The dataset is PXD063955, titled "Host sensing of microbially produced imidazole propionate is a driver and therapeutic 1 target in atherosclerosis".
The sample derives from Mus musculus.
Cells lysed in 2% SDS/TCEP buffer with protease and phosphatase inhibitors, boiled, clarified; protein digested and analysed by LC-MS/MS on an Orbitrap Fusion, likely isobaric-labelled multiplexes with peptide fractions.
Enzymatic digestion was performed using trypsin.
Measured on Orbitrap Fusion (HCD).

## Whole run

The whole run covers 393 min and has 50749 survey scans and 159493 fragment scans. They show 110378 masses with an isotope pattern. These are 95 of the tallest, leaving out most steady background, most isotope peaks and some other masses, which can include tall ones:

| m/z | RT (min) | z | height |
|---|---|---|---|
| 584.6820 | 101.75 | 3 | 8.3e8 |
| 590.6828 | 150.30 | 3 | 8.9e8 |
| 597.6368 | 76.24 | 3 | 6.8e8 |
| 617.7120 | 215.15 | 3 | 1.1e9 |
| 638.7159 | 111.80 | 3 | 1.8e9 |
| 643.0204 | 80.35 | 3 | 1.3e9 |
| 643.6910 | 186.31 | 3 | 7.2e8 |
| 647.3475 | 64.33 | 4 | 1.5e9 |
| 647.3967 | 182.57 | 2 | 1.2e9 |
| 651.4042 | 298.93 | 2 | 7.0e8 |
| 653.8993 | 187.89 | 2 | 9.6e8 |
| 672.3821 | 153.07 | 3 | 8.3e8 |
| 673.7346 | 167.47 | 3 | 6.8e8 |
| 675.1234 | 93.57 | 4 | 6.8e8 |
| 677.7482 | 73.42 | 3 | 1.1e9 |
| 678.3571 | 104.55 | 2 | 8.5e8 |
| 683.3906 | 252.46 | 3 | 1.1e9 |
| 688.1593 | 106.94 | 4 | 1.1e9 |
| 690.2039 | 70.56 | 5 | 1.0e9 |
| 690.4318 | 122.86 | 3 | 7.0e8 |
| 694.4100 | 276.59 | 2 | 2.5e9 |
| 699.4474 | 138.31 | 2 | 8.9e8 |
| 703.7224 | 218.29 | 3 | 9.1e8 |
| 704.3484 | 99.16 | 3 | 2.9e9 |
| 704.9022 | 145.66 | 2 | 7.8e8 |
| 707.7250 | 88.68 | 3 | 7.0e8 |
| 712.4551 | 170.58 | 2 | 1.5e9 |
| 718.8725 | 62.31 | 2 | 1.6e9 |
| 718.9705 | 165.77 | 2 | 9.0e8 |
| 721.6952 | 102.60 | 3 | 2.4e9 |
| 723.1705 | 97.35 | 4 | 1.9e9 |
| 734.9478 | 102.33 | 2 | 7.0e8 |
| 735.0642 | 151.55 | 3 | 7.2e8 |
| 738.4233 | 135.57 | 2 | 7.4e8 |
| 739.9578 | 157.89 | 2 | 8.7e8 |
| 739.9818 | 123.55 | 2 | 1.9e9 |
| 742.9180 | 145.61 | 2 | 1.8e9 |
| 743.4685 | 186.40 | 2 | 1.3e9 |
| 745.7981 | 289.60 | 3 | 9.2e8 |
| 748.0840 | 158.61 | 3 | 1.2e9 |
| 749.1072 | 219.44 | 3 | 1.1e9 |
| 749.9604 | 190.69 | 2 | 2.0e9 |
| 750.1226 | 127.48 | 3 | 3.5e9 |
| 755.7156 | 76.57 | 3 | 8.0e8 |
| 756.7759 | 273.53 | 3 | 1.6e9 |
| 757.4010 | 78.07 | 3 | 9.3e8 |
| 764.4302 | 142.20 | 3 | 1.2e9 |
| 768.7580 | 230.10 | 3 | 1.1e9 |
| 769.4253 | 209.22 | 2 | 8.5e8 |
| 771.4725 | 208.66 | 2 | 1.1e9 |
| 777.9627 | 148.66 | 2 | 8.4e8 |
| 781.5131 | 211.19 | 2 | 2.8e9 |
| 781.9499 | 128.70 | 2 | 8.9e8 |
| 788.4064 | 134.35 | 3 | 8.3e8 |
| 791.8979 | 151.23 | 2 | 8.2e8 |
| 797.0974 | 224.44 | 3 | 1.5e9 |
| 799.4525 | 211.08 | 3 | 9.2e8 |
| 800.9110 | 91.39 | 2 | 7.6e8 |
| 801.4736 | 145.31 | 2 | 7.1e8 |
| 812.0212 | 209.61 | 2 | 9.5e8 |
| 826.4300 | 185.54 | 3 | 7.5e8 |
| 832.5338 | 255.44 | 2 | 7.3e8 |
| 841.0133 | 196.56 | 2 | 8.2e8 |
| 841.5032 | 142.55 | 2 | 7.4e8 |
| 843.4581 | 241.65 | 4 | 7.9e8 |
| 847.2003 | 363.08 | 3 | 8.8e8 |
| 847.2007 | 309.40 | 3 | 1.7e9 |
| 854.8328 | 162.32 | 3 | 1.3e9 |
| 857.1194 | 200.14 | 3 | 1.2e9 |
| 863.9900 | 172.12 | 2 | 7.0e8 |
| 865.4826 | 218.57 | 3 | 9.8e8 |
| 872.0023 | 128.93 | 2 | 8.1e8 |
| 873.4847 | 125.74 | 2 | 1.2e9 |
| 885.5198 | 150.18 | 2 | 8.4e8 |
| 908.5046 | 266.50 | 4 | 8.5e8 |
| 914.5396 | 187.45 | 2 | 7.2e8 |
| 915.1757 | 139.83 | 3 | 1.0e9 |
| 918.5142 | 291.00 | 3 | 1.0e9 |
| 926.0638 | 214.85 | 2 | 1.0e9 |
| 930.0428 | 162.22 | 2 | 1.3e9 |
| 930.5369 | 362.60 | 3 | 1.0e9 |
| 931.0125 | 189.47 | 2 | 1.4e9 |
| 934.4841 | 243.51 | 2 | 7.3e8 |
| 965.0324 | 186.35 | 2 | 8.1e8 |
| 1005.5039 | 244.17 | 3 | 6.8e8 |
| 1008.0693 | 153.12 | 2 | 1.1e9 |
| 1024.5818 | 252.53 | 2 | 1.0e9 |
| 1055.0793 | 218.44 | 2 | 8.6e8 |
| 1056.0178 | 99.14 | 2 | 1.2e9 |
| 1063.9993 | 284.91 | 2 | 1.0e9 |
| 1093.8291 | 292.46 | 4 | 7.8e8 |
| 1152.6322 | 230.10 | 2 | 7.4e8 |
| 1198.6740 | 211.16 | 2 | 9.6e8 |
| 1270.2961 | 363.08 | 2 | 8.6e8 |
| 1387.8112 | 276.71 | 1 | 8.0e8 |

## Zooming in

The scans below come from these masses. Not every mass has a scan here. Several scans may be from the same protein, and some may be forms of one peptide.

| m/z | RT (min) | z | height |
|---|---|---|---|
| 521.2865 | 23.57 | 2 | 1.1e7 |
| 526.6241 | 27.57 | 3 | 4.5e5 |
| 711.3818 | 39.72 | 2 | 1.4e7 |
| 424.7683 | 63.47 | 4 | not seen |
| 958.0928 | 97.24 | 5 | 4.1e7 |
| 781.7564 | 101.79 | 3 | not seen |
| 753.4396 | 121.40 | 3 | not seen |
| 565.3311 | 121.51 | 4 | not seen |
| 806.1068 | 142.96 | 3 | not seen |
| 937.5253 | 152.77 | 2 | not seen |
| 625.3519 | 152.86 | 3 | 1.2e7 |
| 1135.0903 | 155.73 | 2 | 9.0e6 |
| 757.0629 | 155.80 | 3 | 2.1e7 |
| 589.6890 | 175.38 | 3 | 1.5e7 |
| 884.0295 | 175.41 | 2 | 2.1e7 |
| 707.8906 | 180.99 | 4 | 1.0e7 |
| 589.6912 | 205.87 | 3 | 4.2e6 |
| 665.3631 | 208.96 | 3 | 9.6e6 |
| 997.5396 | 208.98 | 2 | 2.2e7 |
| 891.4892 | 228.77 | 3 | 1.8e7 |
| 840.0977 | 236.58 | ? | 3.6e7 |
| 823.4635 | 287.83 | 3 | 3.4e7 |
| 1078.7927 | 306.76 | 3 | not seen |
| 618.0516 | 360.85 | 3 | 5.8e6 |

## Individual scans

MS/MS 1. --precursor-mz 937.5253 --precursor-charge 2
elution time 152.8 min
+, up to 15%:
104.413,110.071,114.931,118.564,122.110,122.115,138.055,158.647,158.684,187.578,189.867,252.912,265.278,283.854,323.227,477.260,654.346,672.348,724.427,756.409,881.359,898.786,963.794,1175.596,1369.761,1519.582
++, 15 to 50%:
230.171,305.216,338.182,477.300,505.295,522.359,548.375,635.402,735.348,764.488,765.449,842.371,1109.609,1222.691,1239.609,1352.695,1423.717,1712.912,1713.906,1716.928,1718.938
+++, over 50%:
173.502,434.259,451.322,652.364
Explained peaks:
- b3, 652.364
- y1, 451.322
- b1, 434.259
- y2, 522.359
- b4, 765.449
- b8, 1239.609
- y7, 1109.609
- b2, 505.295
- y8, 1222.691
- b9, 1352.695
- a2, 477.300
- tag ion, 305.216
- y4, 764.488
- y9, 1369.761
Best hit: [+304.2071]-EAFISEEEIAK[+304.2071] (0.99)
Protein: Chromosome alignment-maintaining phosphoprotein 1 (Champ1, Q8K327)

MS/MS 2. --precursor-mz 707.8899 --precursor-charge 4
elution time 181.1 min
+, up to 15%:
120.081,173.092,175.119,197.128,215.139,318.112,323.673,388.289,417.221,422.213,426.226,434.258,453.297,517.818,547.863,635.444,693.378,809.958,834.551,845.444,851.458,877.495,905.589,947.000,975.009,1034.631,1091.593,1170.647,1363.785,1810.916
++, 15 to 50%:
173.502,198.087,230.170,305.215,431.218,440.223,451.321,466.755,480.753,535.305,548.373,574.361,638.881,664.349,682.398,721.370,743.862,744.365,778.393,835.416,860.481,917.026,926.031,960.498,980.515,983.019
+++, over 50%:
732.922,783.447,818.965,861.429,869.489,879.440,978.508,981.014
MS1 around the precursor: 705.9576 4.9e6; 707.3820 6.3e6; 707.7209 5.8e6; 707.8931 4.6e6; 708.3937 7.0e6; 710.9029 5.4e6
Explained peaks:
- b6-H2O, 861.429
- b6, 879.440
- y11^2, 783.447
- y13^2, 869.489
- y12^2, 818.965
- b7, 978.508
- y10^2, 732.922
- b5, 778.393
- y9^2, 682.398
- y14^2, 926.031
- b3, 664.349
- internal TSEL, 431.218
- y8^2, 638.881
- b7-H2O, 960.498
- y13-H2O^2, 860.481
- y7^2, 574.361
- b4, 721.370
- b2, 535.305
- y14-H2O^2, 917.026
- tag ion, 305.215
- y5^2, 453.297
- b1, 434.258
- y5, 905.589
- internal LT, 215.139
- y6, 1034.631
- y1, 175.119
- y12-H2O^2, 809.958
- y6^2, 517.818
- y4, 834.551
- internal LT-H2O, 197.128
- b8, 1091.593
- a4, 693.378
- internal TA, 173.092
- y9, 1363.785
Best hit: [+304.2071]-ETEGGTVLTATTSELEAINK[+304.2071]R (0.99)
Protein: Structural maintenance of chromosomes protein 3 (Smc3, Q9CW03)

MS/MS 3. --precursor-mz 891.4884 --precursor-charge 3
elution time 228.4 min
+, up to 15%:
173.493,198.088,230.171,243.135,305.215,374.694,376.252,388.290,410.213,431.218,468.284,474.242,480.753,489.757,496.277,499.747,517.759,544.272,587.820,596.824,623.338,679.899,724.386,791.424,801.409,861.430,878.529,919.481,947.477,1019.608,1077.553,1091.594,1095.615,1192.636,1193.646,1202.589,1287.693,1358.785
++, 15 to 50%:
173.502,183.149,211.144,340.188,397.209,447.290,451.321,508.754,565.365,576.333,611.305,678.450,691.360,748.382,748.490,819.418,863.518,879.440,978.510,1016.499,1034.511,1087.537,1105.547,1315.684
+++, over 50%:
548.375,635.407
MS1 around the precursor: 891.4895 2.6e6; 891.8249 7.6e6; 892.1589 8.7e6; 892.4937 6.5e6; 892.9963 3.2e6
Against scan 2, this peptide measures about 156.09 Da lighter. The peaks in common include that scan's b6, b7 and b8. Shifted by that mass: that scan's y4 to 678.450 (y3 here), y6 to 878.529 (y5 here).
Explained peaks:
- y1, 451.321
- y2, 565.365
- b7, 978.510
- b6, 879.440
- y3, 678.450
- b8, 1091.594
- tag ion, 305.215
- y5, 878.529
- b6-H2O, 861.430
- b9 iso1, 1193.646
- b9, 1192.636
Best hit: [+304.2071]-ETEGGTVLTATTSELEAINK[+304.2071] (0.90)
Protein: Structural maintenance of chromosomes protein 3 (Smc3, Q9CW03)

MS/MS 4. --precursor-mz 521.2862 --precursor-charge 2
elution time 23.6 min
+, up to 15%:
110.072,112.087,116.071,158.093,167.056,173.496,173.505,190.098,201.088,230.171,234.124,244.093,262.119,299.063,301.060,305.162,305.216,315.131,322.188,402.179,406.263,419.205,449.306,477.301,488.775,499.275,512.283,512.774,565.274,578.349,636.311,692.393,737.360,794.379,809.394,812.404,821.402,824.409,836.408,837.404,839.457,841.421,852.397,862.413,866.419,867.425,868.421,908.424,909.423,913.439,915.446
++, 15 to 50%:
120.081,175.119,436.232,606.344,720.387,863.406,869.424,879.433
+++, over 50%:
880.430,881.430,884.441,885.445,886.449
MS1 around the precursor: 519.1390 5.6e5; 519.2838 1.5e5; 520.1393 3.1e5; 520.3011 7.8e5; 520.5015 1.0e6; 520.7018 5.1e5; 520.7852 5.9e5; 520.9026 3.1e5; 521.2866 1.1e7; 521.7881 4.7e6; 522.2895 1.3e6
Explained peaks: -
Best hit: none found

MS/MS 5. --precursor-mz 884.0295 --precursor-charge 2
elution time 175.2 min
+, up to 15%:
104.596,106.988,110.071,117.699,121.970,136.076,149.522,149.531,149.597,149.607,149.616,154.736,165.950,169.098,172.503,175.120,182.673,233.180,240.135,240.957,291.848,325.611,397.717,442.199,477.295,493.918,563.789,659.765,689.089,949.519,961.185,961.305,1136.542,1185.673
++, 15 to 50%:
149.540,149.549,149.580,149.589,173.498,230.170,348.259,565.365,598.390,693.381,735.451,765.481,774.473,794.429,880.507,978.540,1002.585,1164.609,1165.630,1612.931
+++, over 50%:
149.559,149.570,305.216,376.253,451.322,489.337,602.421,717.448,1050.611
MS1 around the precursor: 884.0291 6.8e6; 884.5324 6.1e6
Explained peaks:
- b1, 376.253
- b2, 489.337
- y1, 451.322
- b4, 717.448
- tag ion, 305.216
- b3, 602.421
- y7, 1050.611
- y2, 565.365
- b7, 1002.585
- y5, 880.507
- y4, 765.481
- b5, 774.473
- a1, 348.259
- b9-NH3, 1185.673
Best hit: [+304.2071]-AILN[+0.9840]GIDSINK[+304.2071] (0.99)
Protein: Structural maintenance of chromosomes protein 3 (Smc3, Q9CW03)

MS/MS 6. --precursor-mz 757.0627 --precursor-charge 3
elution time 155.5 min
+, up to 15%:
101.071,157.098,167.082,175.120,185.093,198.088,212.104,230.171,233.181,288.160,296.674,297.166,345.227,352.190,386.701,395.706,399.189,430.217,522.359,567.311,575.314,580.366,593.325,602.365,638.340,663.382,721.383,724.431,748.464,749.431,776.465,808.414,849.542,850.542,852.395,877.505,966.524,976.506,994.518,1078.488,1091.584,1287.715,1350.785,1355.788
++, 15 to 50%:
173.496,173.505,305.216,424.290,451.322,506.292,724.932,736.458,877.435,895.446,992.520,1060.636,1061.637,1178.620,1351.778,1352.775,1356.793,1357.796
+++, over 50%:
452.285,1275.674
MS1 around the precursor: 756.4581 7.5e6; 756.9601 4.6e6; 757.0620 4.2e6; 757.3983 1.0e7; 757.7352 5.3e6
Explained peaks:
- y12, 1275.674
- b7-H2O, 877.435
- y9, 992.520
- tag ion, 305.216
- b3, 506.292
- b7, 895.446
- b4, 593.325
- b4-H2O, 575.314
- b8, 994.518
- y6, 602.365
- b5, 721.383
- y3, 345.227
- y7, 749.431
- y1, 175.120
- b6, 808.414
- internal PSVD, 399.189
- a8, 966.524
- y12^2, 638.340
- Q immonium, 101.071
- b8-H2O, 976.506
Best hit: [+304.2071]-GSGSQSSVPSVDQFTGVGIR (0.99)
Protein: Structural maintenance of chromosomes protein 3 (Smc3, Q9CW03)

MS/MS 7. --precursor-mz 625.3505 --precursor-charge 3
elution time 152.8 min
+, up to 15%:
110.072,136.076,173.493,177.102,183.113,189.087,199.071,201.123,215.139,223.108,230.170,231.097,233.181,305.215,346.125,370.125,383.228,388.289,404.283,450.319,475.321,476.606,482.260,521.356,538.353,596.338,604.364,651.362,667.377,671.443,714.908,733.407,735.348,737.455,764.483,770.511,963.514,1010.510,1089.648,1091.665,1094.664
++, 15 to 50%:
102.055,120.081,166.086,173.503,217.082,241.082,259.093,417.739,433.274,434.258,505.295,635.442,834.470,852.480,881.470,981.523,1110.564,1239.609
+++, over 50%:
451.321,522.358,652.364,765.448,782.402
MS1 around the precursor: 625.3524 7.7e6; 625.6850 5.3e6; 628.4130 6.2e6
Same neutral mass as scan 1, at another charge and at about the same time. Shared peaks include that scan's b1, b2, b3, b4, b8, y1, y2 and y4.
Explained peaks:
- y2, 522.358
- b3, 652.364
- y1, 451.321
- b4, 765.448
- b2, 505.295
- b5-H2O, 834.470
- E immonium, 102.055
- F immonium, 120.081
- b5, 852.480
- b6, 981.523
- y3, 635.442
- b8, 1239.609
- internal EE, 259.093
- internal SE, 217.082
- internal EE-H2O, 241.082
- b7, 1110.564
- b1, 434.258
- internal SEE, 346.125
- tag ion, 305.215
- internal SE-CO, 189.087
- y4, 764.483
- internal SE-H2O, 199.071
- b6-H2O, 963.514
- a4, 737.455
- internal IS-H2O, 183.113
- internal IS, 201.123
- internal EE-CO, 231.097
Best hit: [+304.2071]-EAFISEEEIAK[+304.2071] (0.99)
Protein: Chromosome alignment-maintaining phosphoprotein 1 (Champ1, Q8K327)

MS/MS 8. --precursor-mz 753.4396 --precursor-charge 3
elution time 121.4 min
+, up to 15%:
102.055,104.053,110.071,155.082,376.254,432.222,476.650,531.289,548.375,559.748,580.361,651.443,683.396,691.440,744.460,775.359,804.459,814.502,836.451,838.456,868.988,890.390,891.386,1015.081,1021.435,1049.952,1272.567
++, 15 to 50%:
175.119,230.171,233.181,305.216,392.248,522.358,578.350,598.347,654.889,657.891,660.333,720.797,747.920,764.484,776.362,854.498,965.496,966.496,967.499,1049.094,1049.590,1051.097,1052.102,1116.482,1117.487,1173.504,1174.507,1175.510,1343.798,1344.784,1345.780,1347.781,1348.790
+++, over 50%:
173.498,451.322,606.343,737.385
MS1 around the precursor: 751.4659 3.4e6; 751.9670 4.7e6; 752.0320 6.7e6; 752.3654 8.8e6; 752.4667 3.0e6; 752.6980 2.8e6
Explained peaks:
- y1, 451.322
- b7-H2O iso1, 1348.790
- b8^2, 747.920
- b6^2, 654.889
- b5^2, 598.347
- b7-H2O, 1347.781
- tag ion, 305.216
- y2, 522.358
- y4, 764.484
- b7^2, 683.396
- b9^2, 804.459
- E immonium, 102.055
- b10^2, 868.988
Best hit: [+304.2071]-K[+304.2071]AEEELGELEAK[+304.2071] (0.99)
Protein: Structural maintenance of chromosomes protein 3 (Smc3, Q9CW03)
Likely interfering peptide: [+304.2071]-SVSLYTVK[+304.2071], 2+, precursor 752.97. Ions: b3 578.350, y3 651.443, y4 814.502, b5 854.498

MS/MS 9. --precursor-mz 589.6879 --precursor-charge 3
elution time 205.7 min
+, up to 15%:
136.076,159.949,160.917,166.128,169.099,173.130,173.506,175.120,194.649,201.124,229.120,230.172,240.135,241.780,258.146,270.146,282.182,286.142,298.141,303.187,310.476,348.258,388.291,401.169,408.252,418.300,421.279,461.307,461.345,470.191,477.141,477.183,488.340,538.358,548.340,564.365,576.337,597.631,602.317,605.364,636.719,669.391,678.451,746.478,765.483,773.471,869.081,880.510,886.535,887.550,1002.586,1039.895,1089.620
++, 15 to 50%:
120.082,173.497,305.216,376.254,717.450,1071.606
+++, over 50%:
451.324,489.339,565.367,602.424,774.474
The same neutral mass as scan 5, in a different charge state, but 30 min later. Recurring here: scan 5's b3, b4, b5, b7, y1, y2, y4 and y5.
Explained peaks:
- y2, 565.367
- b5, 774.474
- b3, 602.424
- y1, 451.324
- b2, 489.339
- b1, 376.254
- b4, 717.450
- b8-H2O, 1071.606
- tag ion, 305.216
- internal N[+0.9840]GID, 401.169
- internal SI-CO, 173.130
- y2-NH3, 548.340
- b7, 1002.586
- y4, 765.483
- a2, 461.345
- y5, 880.510
- internal LN[+0.9840], 229.120
- internal LN[+0.9840]G, 286.142
- b6, 887.550
- y3, 678.451
- b8, 1089.620
- internal SI, 201.124
- a5, 746.478
- a1, 348.258
Best hit: [+304.2071]-AILN[+0.9840]GIDSINK[+304.2071] (0.99)
Protein: Structural maintenance of chromosomes protein 3 (Smc3, Q9CW03)

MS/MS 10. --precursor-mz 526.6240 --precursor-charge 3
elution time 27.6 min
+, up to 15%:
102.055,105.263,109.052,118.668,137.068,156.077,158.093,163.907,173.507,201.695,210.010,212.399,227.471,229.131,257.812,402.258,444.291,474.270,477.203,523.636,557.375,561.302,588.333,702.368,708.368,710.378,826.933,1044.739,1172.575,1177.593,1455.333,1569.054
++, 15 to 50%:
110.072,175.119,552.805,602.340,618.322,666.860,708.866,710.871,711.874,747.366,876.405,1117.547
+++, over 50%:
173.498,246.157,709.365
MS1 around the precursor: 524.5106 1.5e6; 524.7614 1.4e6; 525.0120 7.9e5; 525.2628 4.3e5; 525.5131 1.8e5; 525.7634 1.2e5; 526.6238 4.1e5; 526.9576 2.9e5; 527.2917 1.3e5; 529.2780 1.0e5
Explained peaks:
- y2, 246.157
- b9^2, 666.860
- y1, 175.119
- b7^2, 552.805
- b8^2, 602.340
- y8, 876.405
- y10, 1117.547
- y6, 618.322
- y7, 747.366
- E immonium, 102.055
- b10^2, 702.368
- y5, 561.302
- b2-NH3, 557.375
- y1-NH3, 158.093
- y4, 474.270
- y2-NH3, 229.131
Best hit: [+304.2071]-RLQEEGSVEAR (0.99)
Protein: Coiled-coil domain-containing protein 124 (Ccdc124, Q9D8X2)

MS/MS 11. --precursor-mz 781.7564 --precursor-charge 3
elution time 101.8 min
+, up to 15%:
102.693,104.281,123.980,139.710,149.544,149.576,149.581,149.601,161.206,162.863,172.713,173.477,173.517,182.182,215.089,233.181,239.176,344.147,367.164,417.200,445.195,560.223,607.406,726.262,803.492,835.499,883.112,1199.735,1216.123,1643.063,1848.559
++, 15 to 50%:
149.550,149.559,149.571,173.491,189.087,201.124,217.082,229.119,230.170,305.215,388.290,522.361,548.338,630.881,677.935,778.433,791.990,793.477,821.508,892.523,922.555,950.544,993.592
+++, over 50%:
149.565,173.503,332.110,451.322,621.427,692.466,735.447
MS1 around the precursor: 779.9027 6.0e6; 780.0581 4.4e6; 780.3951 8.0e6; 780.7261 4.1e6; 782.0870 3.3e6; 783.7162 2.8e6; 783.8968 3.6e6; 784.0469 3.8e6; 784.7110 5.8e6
Explained peaks:
- y1, 451.322
- b3, 332.110
- y3, 621.427
- y4, 692.466
- y8^2, 735.447
- b2, 217.082
- a2, 189.087
- y7^2, 677.935
- tag ion, 305.215
- y9^2, 791.990
- y5, 821.508
- y6, 922.555
- internal DL, 229.119
- internal SI, 201.124
- y11^2, 892.523
- internal DK[+304.2071], 548.338
- internal DK[+304.2071]TE, 778.433
- y10^2, 835.499
- b4, 445.195
- b5, 560.223
- y5-H2O, 803.492
- internal DLD, 344.147
- a4, 417.200
Best hit: SEDLDNSIDK[+304.2071]TEAGIK[+304.2071] (0.99)
Protein: Structural maintenance of chromosomes protein 3 (Smc3, Q9CW03)

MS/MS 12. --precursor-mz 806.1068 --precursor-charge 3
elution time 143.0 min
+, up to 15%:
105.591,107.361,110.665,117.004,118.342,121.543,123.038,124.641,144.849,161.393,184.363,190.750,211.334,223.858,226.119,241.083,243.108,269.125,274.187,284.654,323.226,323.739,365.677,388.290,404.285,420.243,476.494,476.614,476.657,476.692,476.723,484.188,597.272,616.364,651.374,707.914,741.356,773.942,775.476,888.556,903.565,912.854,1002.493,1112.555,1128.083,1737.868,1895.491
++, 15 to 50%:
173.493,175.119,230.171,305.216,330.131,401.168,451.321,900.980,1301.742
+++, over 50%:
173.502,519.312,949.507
Explained peaks:
- y13^2, 949.507
- b2, 519.312
- y8, 1301.742
- y12^2, 900.980
- tag ion, 305.216
- y1, 175.119
- internal PPC[+57.0215]E, 484.188
- b1, 404.285
- b3, 616.364
- y8^2, 651.374
- b6, 1002.493
- internal PPC[+57.0215]EL, 597.272
- y9^2, 707.914
Best hit: [+304.2071]-VDPPC[+57.0215]ELPELEK[+304.2071]PER (0.90)
Protein: Chromosome alignment-maintaining phosphoprotein 1 (Champ1, Q8K327)

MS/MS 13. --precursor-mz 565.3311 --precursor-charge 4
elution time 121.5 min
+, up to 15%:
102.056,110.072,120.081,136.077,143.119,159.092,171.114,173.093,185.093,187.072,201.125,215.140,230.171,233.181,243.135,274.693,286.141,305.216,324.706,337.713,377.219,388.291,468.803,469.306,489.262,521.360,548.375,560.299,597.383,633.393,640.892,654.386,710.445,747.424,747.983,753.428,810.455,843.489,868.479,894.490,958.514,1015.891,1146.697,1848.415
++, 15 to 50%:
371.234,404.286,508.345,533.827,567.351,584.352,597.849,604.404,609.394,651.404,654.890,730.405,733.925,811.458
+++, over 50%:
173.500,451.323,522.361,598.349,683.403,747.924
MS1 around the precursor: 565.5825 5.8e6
The same neutral mass as scan 8, in a different charge state and at about the same time. The peaks in common include that scan's b5^2, b6^2, b7^2, b8^2, y1 and y2.
Explained peaks:
- b5^2, 598.349
- b8^2, 747.924
- y1, 451.323
- y2, 522.361
- b7^2, 683.403
- b6^2, 654.890
- y3, 651.404
- b4^2, 533.827
- E immonium, 102.056
- b3^2, 469.306
- tag ion, 305.216
- y3-H2O, 633.393
Best hit: [+304.2071]-K[+304.2071]AEEELGELEAK[+304.2071] (0.99)
Protein: Structural maintenance of chromosomes protein 3 (Smc3, Q9CW03)

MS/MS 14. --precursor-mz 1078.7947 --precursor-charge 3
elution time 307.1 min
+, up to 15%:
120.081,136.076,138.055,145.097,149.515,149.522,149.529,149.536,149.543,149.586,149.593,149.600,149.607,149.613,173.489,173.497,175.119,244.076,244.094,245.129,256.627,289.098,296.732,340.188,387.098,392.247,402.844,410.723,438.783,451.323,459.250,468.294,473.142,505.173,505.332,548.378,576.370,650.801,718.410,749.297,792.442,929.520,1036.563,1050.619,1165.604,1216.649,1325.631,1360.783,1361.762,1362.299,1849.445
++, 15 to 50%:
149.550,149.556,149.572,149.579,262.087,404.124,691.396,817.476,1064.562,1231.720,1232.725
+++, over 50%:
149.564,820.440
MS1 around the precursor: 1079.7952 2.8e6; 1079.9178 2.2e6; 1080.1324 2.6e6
Explained peaks:
- b5, 820.440
- b4, 691.396
- b7, 1064.562
- internal C[+57.0215]QD, 404.124
- b3, 576.370
- b8, 1165.604
- b2, 505.332
- Y immonium, 136.076
- a5, 792.442
- internal TC[+57.0215]QD, 505.173
- a7, 1036.563
- b1, 392.247
- b9, 1325.631
- F immonium, 120.081
- internal PFTC[+57.0215]QD, 749.297
- a3, 548.378
Best hit: [+304.2071]-SLADEPFTC[+57.0215]QDSELLC[+57.0215]NEC[+57.0215]YC[+57.0215]TAF (0.90)
Protein: Four and a half LIM domains protein 3 (Fhl3, Q9R059)

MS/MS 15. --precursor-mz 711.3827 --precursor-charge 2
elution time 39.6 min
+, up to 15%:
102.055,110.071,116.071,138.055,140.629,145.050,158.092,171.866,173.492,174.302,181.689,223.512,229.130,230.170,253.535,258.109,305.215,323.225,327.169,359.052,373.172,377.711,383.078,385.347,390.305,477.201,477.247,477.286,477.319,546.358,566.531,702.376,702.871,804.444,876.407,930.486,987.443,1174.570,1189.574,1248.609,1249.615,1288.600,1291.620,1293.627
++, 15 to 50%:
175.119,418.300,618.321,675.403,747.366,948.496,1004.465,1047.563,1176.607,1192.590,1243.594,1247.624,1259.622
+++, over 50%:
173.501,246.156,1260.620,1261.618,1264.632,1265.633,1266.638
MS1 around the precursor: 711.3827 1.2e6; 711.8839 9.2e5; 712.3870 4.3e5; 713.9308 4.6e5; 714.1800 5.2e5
Relative to scan 10, the neutral mass is about 156.10 Da lighter. Recurring here: that scan's y1, y2, y6, y7 and y8.
Explained peaks:
- y2, 246.156
- y9, 1004.465
- y6, 618.321
- y1, 175.119
- b1, 418.300
- b8, 1176.607
- b6, 948.496
- y7, 747.366
- b3, 675.403
- b7, 1047.563
- a1, 390.305
- precursor-NH3^2, 702.871
- b4, 804.444
- y8, 876.407
- b2, 546.358
- y9-NH3, 987.443
- y2-NH3, 229.130
- precursor-H2O^2, 702.376
- b6-H2O, 930.486
- tag ion, 305.215
- y1-NH3, 158.092
- E immonium, 102.055
- internal EGSV, 373.172
Best hit: [+304.2071]-LQEEGSVEAR (0.99)
Protein: Coiled-coil domain-containing protein 124 (Ccdc124, Q9D8X2)

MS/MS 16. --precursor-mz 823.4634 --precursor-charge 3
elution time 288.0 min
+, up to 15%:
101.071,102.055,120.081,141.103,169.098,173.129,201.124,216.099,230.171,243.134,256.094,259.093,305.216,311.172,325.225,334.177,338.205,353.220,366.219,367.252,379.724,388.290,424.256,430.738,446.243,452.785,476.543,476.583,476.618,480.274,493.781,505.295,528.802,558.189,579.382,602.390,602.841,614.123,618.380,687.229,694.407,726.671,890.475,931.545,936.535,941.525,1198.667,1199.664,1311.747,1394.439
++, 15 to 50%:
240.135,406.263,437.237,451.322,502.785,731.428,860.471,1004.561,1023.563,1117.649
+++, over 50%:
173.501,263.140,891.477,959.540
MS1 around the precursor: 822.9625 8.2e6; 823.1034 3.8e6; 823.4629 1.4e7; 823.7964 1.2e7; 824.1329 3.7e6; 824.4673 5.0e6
Explained peaks:
- b6, 891.477
- b7, 1004.561
- y1, 451.322
- b8, 1117.649
- y6, 1023.563
- y3, 694.407
- b2, 505.295
- b3, 618.380
- y2, 579.382
- y5, 936.535
- E immonium, 102.055
- Q immonium, 101.071
- tag ion, 305.216
Best hit: [+304.2071]-AELGTDLLSQLSLEDQK[+304.2071] (0.99)
Protein: Structural maintenance of chromosomes protein 3 (Smc3, Q9CW03)

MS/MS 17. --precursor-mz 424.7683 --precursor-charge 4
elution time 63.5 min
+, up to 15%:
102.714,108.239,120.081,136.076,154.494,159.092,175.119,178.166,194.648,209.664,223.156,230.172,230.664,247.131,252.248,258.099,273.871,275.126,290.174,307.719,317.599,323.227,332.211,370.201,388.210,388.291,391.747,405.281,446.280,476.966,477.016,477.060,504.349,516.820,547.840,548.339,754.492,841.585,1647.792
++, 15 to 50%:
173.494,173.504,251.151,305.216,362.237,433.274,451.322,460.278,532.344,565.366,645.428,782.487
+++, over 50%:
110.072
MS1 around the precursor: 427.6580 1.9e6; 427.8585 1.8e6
Explained peaks:
- H immonium, 110.072
- b4, 645.428
- b2, 433.274
- b5, 782.487
- b3, 532.344
- tag ion, 305.216
- y2, 565.366
- b6^2, 460.278
- internal LH, 251.151
- y1, 451.322
- b1, 362.237
- a2, 405.281
- b5^2, 391.747
- internal LH-CO, 223.156
- internal HH, 275.126
- b7^2, 516.820
- internal LHH, 388.210
- a5, 754.492
- y2-NH3, 548.339
- a3, 504.349
- internal HH-CO, 247.131
Best hit: [+304.2071]-GAVLHHLVNK[+304.2071] (0.99)
Protein: Chromosome alignment-maintaining phosphoprotein 1 (Champ1, Q8K327)

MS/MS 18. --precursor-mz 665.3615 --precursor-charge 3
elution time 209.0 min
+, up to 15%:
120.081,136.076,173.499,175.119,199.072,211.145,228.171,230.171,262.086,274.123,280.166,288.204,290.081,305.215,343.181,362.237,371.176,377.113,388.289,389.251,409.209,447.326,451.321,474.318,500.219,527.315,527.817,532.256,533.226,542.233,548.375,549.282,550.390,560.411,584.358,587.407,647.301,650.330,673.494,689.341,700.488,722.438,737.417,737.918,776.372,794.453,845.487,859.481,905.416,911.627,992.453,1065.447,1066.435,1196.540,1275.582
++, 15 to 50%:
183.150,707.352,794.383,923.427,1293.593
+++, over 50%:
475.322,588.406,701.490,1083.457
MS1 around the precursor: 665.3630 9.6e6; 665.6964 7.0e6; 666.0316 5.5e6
Explained peaks:
- b3, 588.406
- b4, 701.490
- b2, 475.322
- y9, 1083.457
- y7, 794.383
- internal IP-CO, 183.150
- y8, 923.427
- y11, 1293.593
- y6, 707.352
- y10, 1196.540
- b1, 362.237
- internal IP, 211.145
- a2, 447.326
- y1, 175.119
- a4, 673.494
- internal PLC[+57.0215], 371.176
- a3, 560.411
- internal C[+57.0215]E, 290.081
- y8-H2O, 905.416
- y4, 549.282
- internal TC[+57.0215], 262.086
- y5, 650.330
- y9-NH3, 1066.435
- y9-H2O, 1065.447
- y11^2, 647.301
- y2, 288.204
- b6, 911.627
- y3, 389.251
- internal C[+57.0215]ES, 377.113
- tag ion, 305.215
- internal PLC[+57.0215]E, 500.219
- y7-H2O, 776.372
- y11-H2O, 1275.582
- y9^2, 542.233
- y9-H2O^2, 533.226
- internal LC[+57.0215], 274.123
- y4-NH3, 532.256
- y6-H2O, 689.341
Best hit: [+304.2071]-GILIPLC[+57.0215]ESGTC[+57.0215]TLR (0.99)
Protein: Bystin (Bysl, O54825)

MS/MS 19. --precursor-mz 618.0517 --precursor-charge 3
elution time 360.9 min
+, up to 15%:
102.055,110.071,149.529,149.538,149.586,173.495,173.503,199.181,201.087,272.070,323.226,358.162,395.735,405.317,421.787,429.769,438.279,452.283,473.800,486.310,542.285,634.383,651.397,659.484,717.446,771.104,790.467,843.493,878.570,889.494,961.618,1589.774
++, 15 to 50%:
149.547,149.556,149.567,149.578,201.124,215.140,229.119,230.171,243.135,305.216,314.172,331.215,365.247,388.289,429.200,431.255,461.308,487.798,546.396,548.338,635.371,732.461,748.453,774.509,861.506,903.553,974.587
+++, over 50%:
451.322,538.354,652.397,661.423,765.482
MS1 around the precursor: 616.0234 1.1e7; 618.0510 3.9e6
Explained peaks:
- b3, 661.423
- b2, 548.338
- b3^2, 331.215
- b5, 903.553
- b7^2, 732.461
- b4, 790.467
- b4^2, 395.735
- b5^2, 452.283
- E immonium, 102.055
Best hit: [+304.2071]-SRLELQK[+304.2071]DVR (0.50)
Protein: Structural maintenance of chromosomes protein 3 (Smc3, Q9CW03), if the peptide is right

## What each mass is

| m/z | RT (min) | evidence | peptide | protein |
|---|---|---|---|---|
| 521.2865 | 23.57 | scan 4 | unassigned | - |
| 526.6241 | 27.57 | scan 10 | [+304.2071]-RLQEEGSVEAR | Ccdc124 |
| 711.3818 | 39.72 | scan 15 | [+304.2071]-LQEEGSVEAR | Ccdc124 |
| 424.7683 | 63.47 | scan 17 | [+304.2071]-GAVLHHLVNK[+304.2071] | Champ1 |
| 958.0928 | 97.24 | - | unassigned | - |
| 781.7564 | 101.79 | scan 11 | SEDLDNSIDK[+304.2071]TEAGIK[+304.2071] | Smc3 |
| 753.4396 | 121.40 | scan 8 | [+304.2071]-K[+304.2071]AEEELGELEAK[+304.2071] | Smc3 |
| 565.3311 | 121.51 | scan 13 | [+304.2071]-K[+304.2071]AEEELGELEAK[+304.2071] | Smc3 |
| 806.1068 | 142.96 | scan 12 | [+304.2071]-VDPPC[+57.0215]ELPELEK[+304.2071]PER | Champ1 |
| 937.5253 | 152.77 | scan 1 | [+304.2071]-EAFISEEEIAK[+304.2071] | Champ1 |
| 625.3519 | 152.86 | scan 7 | [+304.2071]-EAFISEEEIAK[+304.2071] | Champ1 |
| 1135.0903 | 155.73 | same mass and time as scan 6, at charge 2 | [+304.2071]-GSGSQSSVPSVDQFTGVGIR | Smc3 |
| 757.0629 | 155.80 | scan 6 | [+304.2071]-GSGSQSSVPSVDQFTGVGIR | Smc3 |
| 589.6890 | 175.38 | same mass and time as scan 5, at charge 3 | [+304.2071]-AILN[+0.9840]GIDSINK[+304.2071] | Smc3 |
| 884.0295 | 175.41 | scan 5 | [+304.2071]-AILN[+0.9840]GIDSINK[+304.2071] | Smc3 |
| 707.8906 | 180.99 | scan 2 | [+304.2071]-ETEGGTVLTATTSELEAINK[+304.2071]R | Smc3 |
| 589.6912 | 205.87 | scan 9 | [+304.2071]-AILN[+0.9840]GIDSINK[+304.2071] | Smc3 |
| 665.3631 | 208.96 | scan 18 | [+304.2071]-GILIPLC[+57.0215]ESGTC[+57.0215]TLR | Bysl |
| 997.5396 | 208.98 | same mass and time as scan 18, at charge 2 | [+304.2071]-GILIPLC[+57.0215]ESGTC[+57.0215]TLR | Bysl |
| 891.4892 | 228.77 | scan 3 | [+304.2071]-ETEGGTVLTATTSELEAINK[+304.2071] | Smc3 |
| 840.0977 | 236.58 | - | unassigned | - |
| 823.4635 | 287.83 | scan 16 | [+304.2071]-AELGTDLLSQLSLEDQK[+304.2071] | Smc3 |
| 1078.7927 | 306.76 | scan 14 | [+304.2071]-SLADEPFTC[+57.0215]QDSELLC[+57.0215]NEC[+57.0215]YC[+57.0215]TAF | Fhl3 |
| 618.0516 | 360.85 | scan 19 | [+304.2071]-SRLELQK[+304.2071]DVR (uncertain) | Smc3, if the peptide is right |

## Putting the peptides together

- Scans 1, 7, 12 and 17: 3 peptides of Chromosome alignment-maintaining phosphoprotein 1 (Champ1, Q8K327). These scans cover residues 187-201, 680-690 and 712-721 of its 802 residues.
- Scans 2, 3, 5, 6, 8, 9, 11, 13 and 16: 7 peptides of Structural maintenance of chromosomes protein 3 (Smc3, Q9CW03). These scans cover residues 504-514, 684-695, 779-795, 852-872, 880-895 and 1080-1099 of its 1217 residues. Scan 19 may belong here too.
- Scans 10 and 15: 2 peptides of Coiled-coil domain-containing protein 124 (Ccdc124, Q9D8X2). These scans cover residues 130-140 of its 217 residues.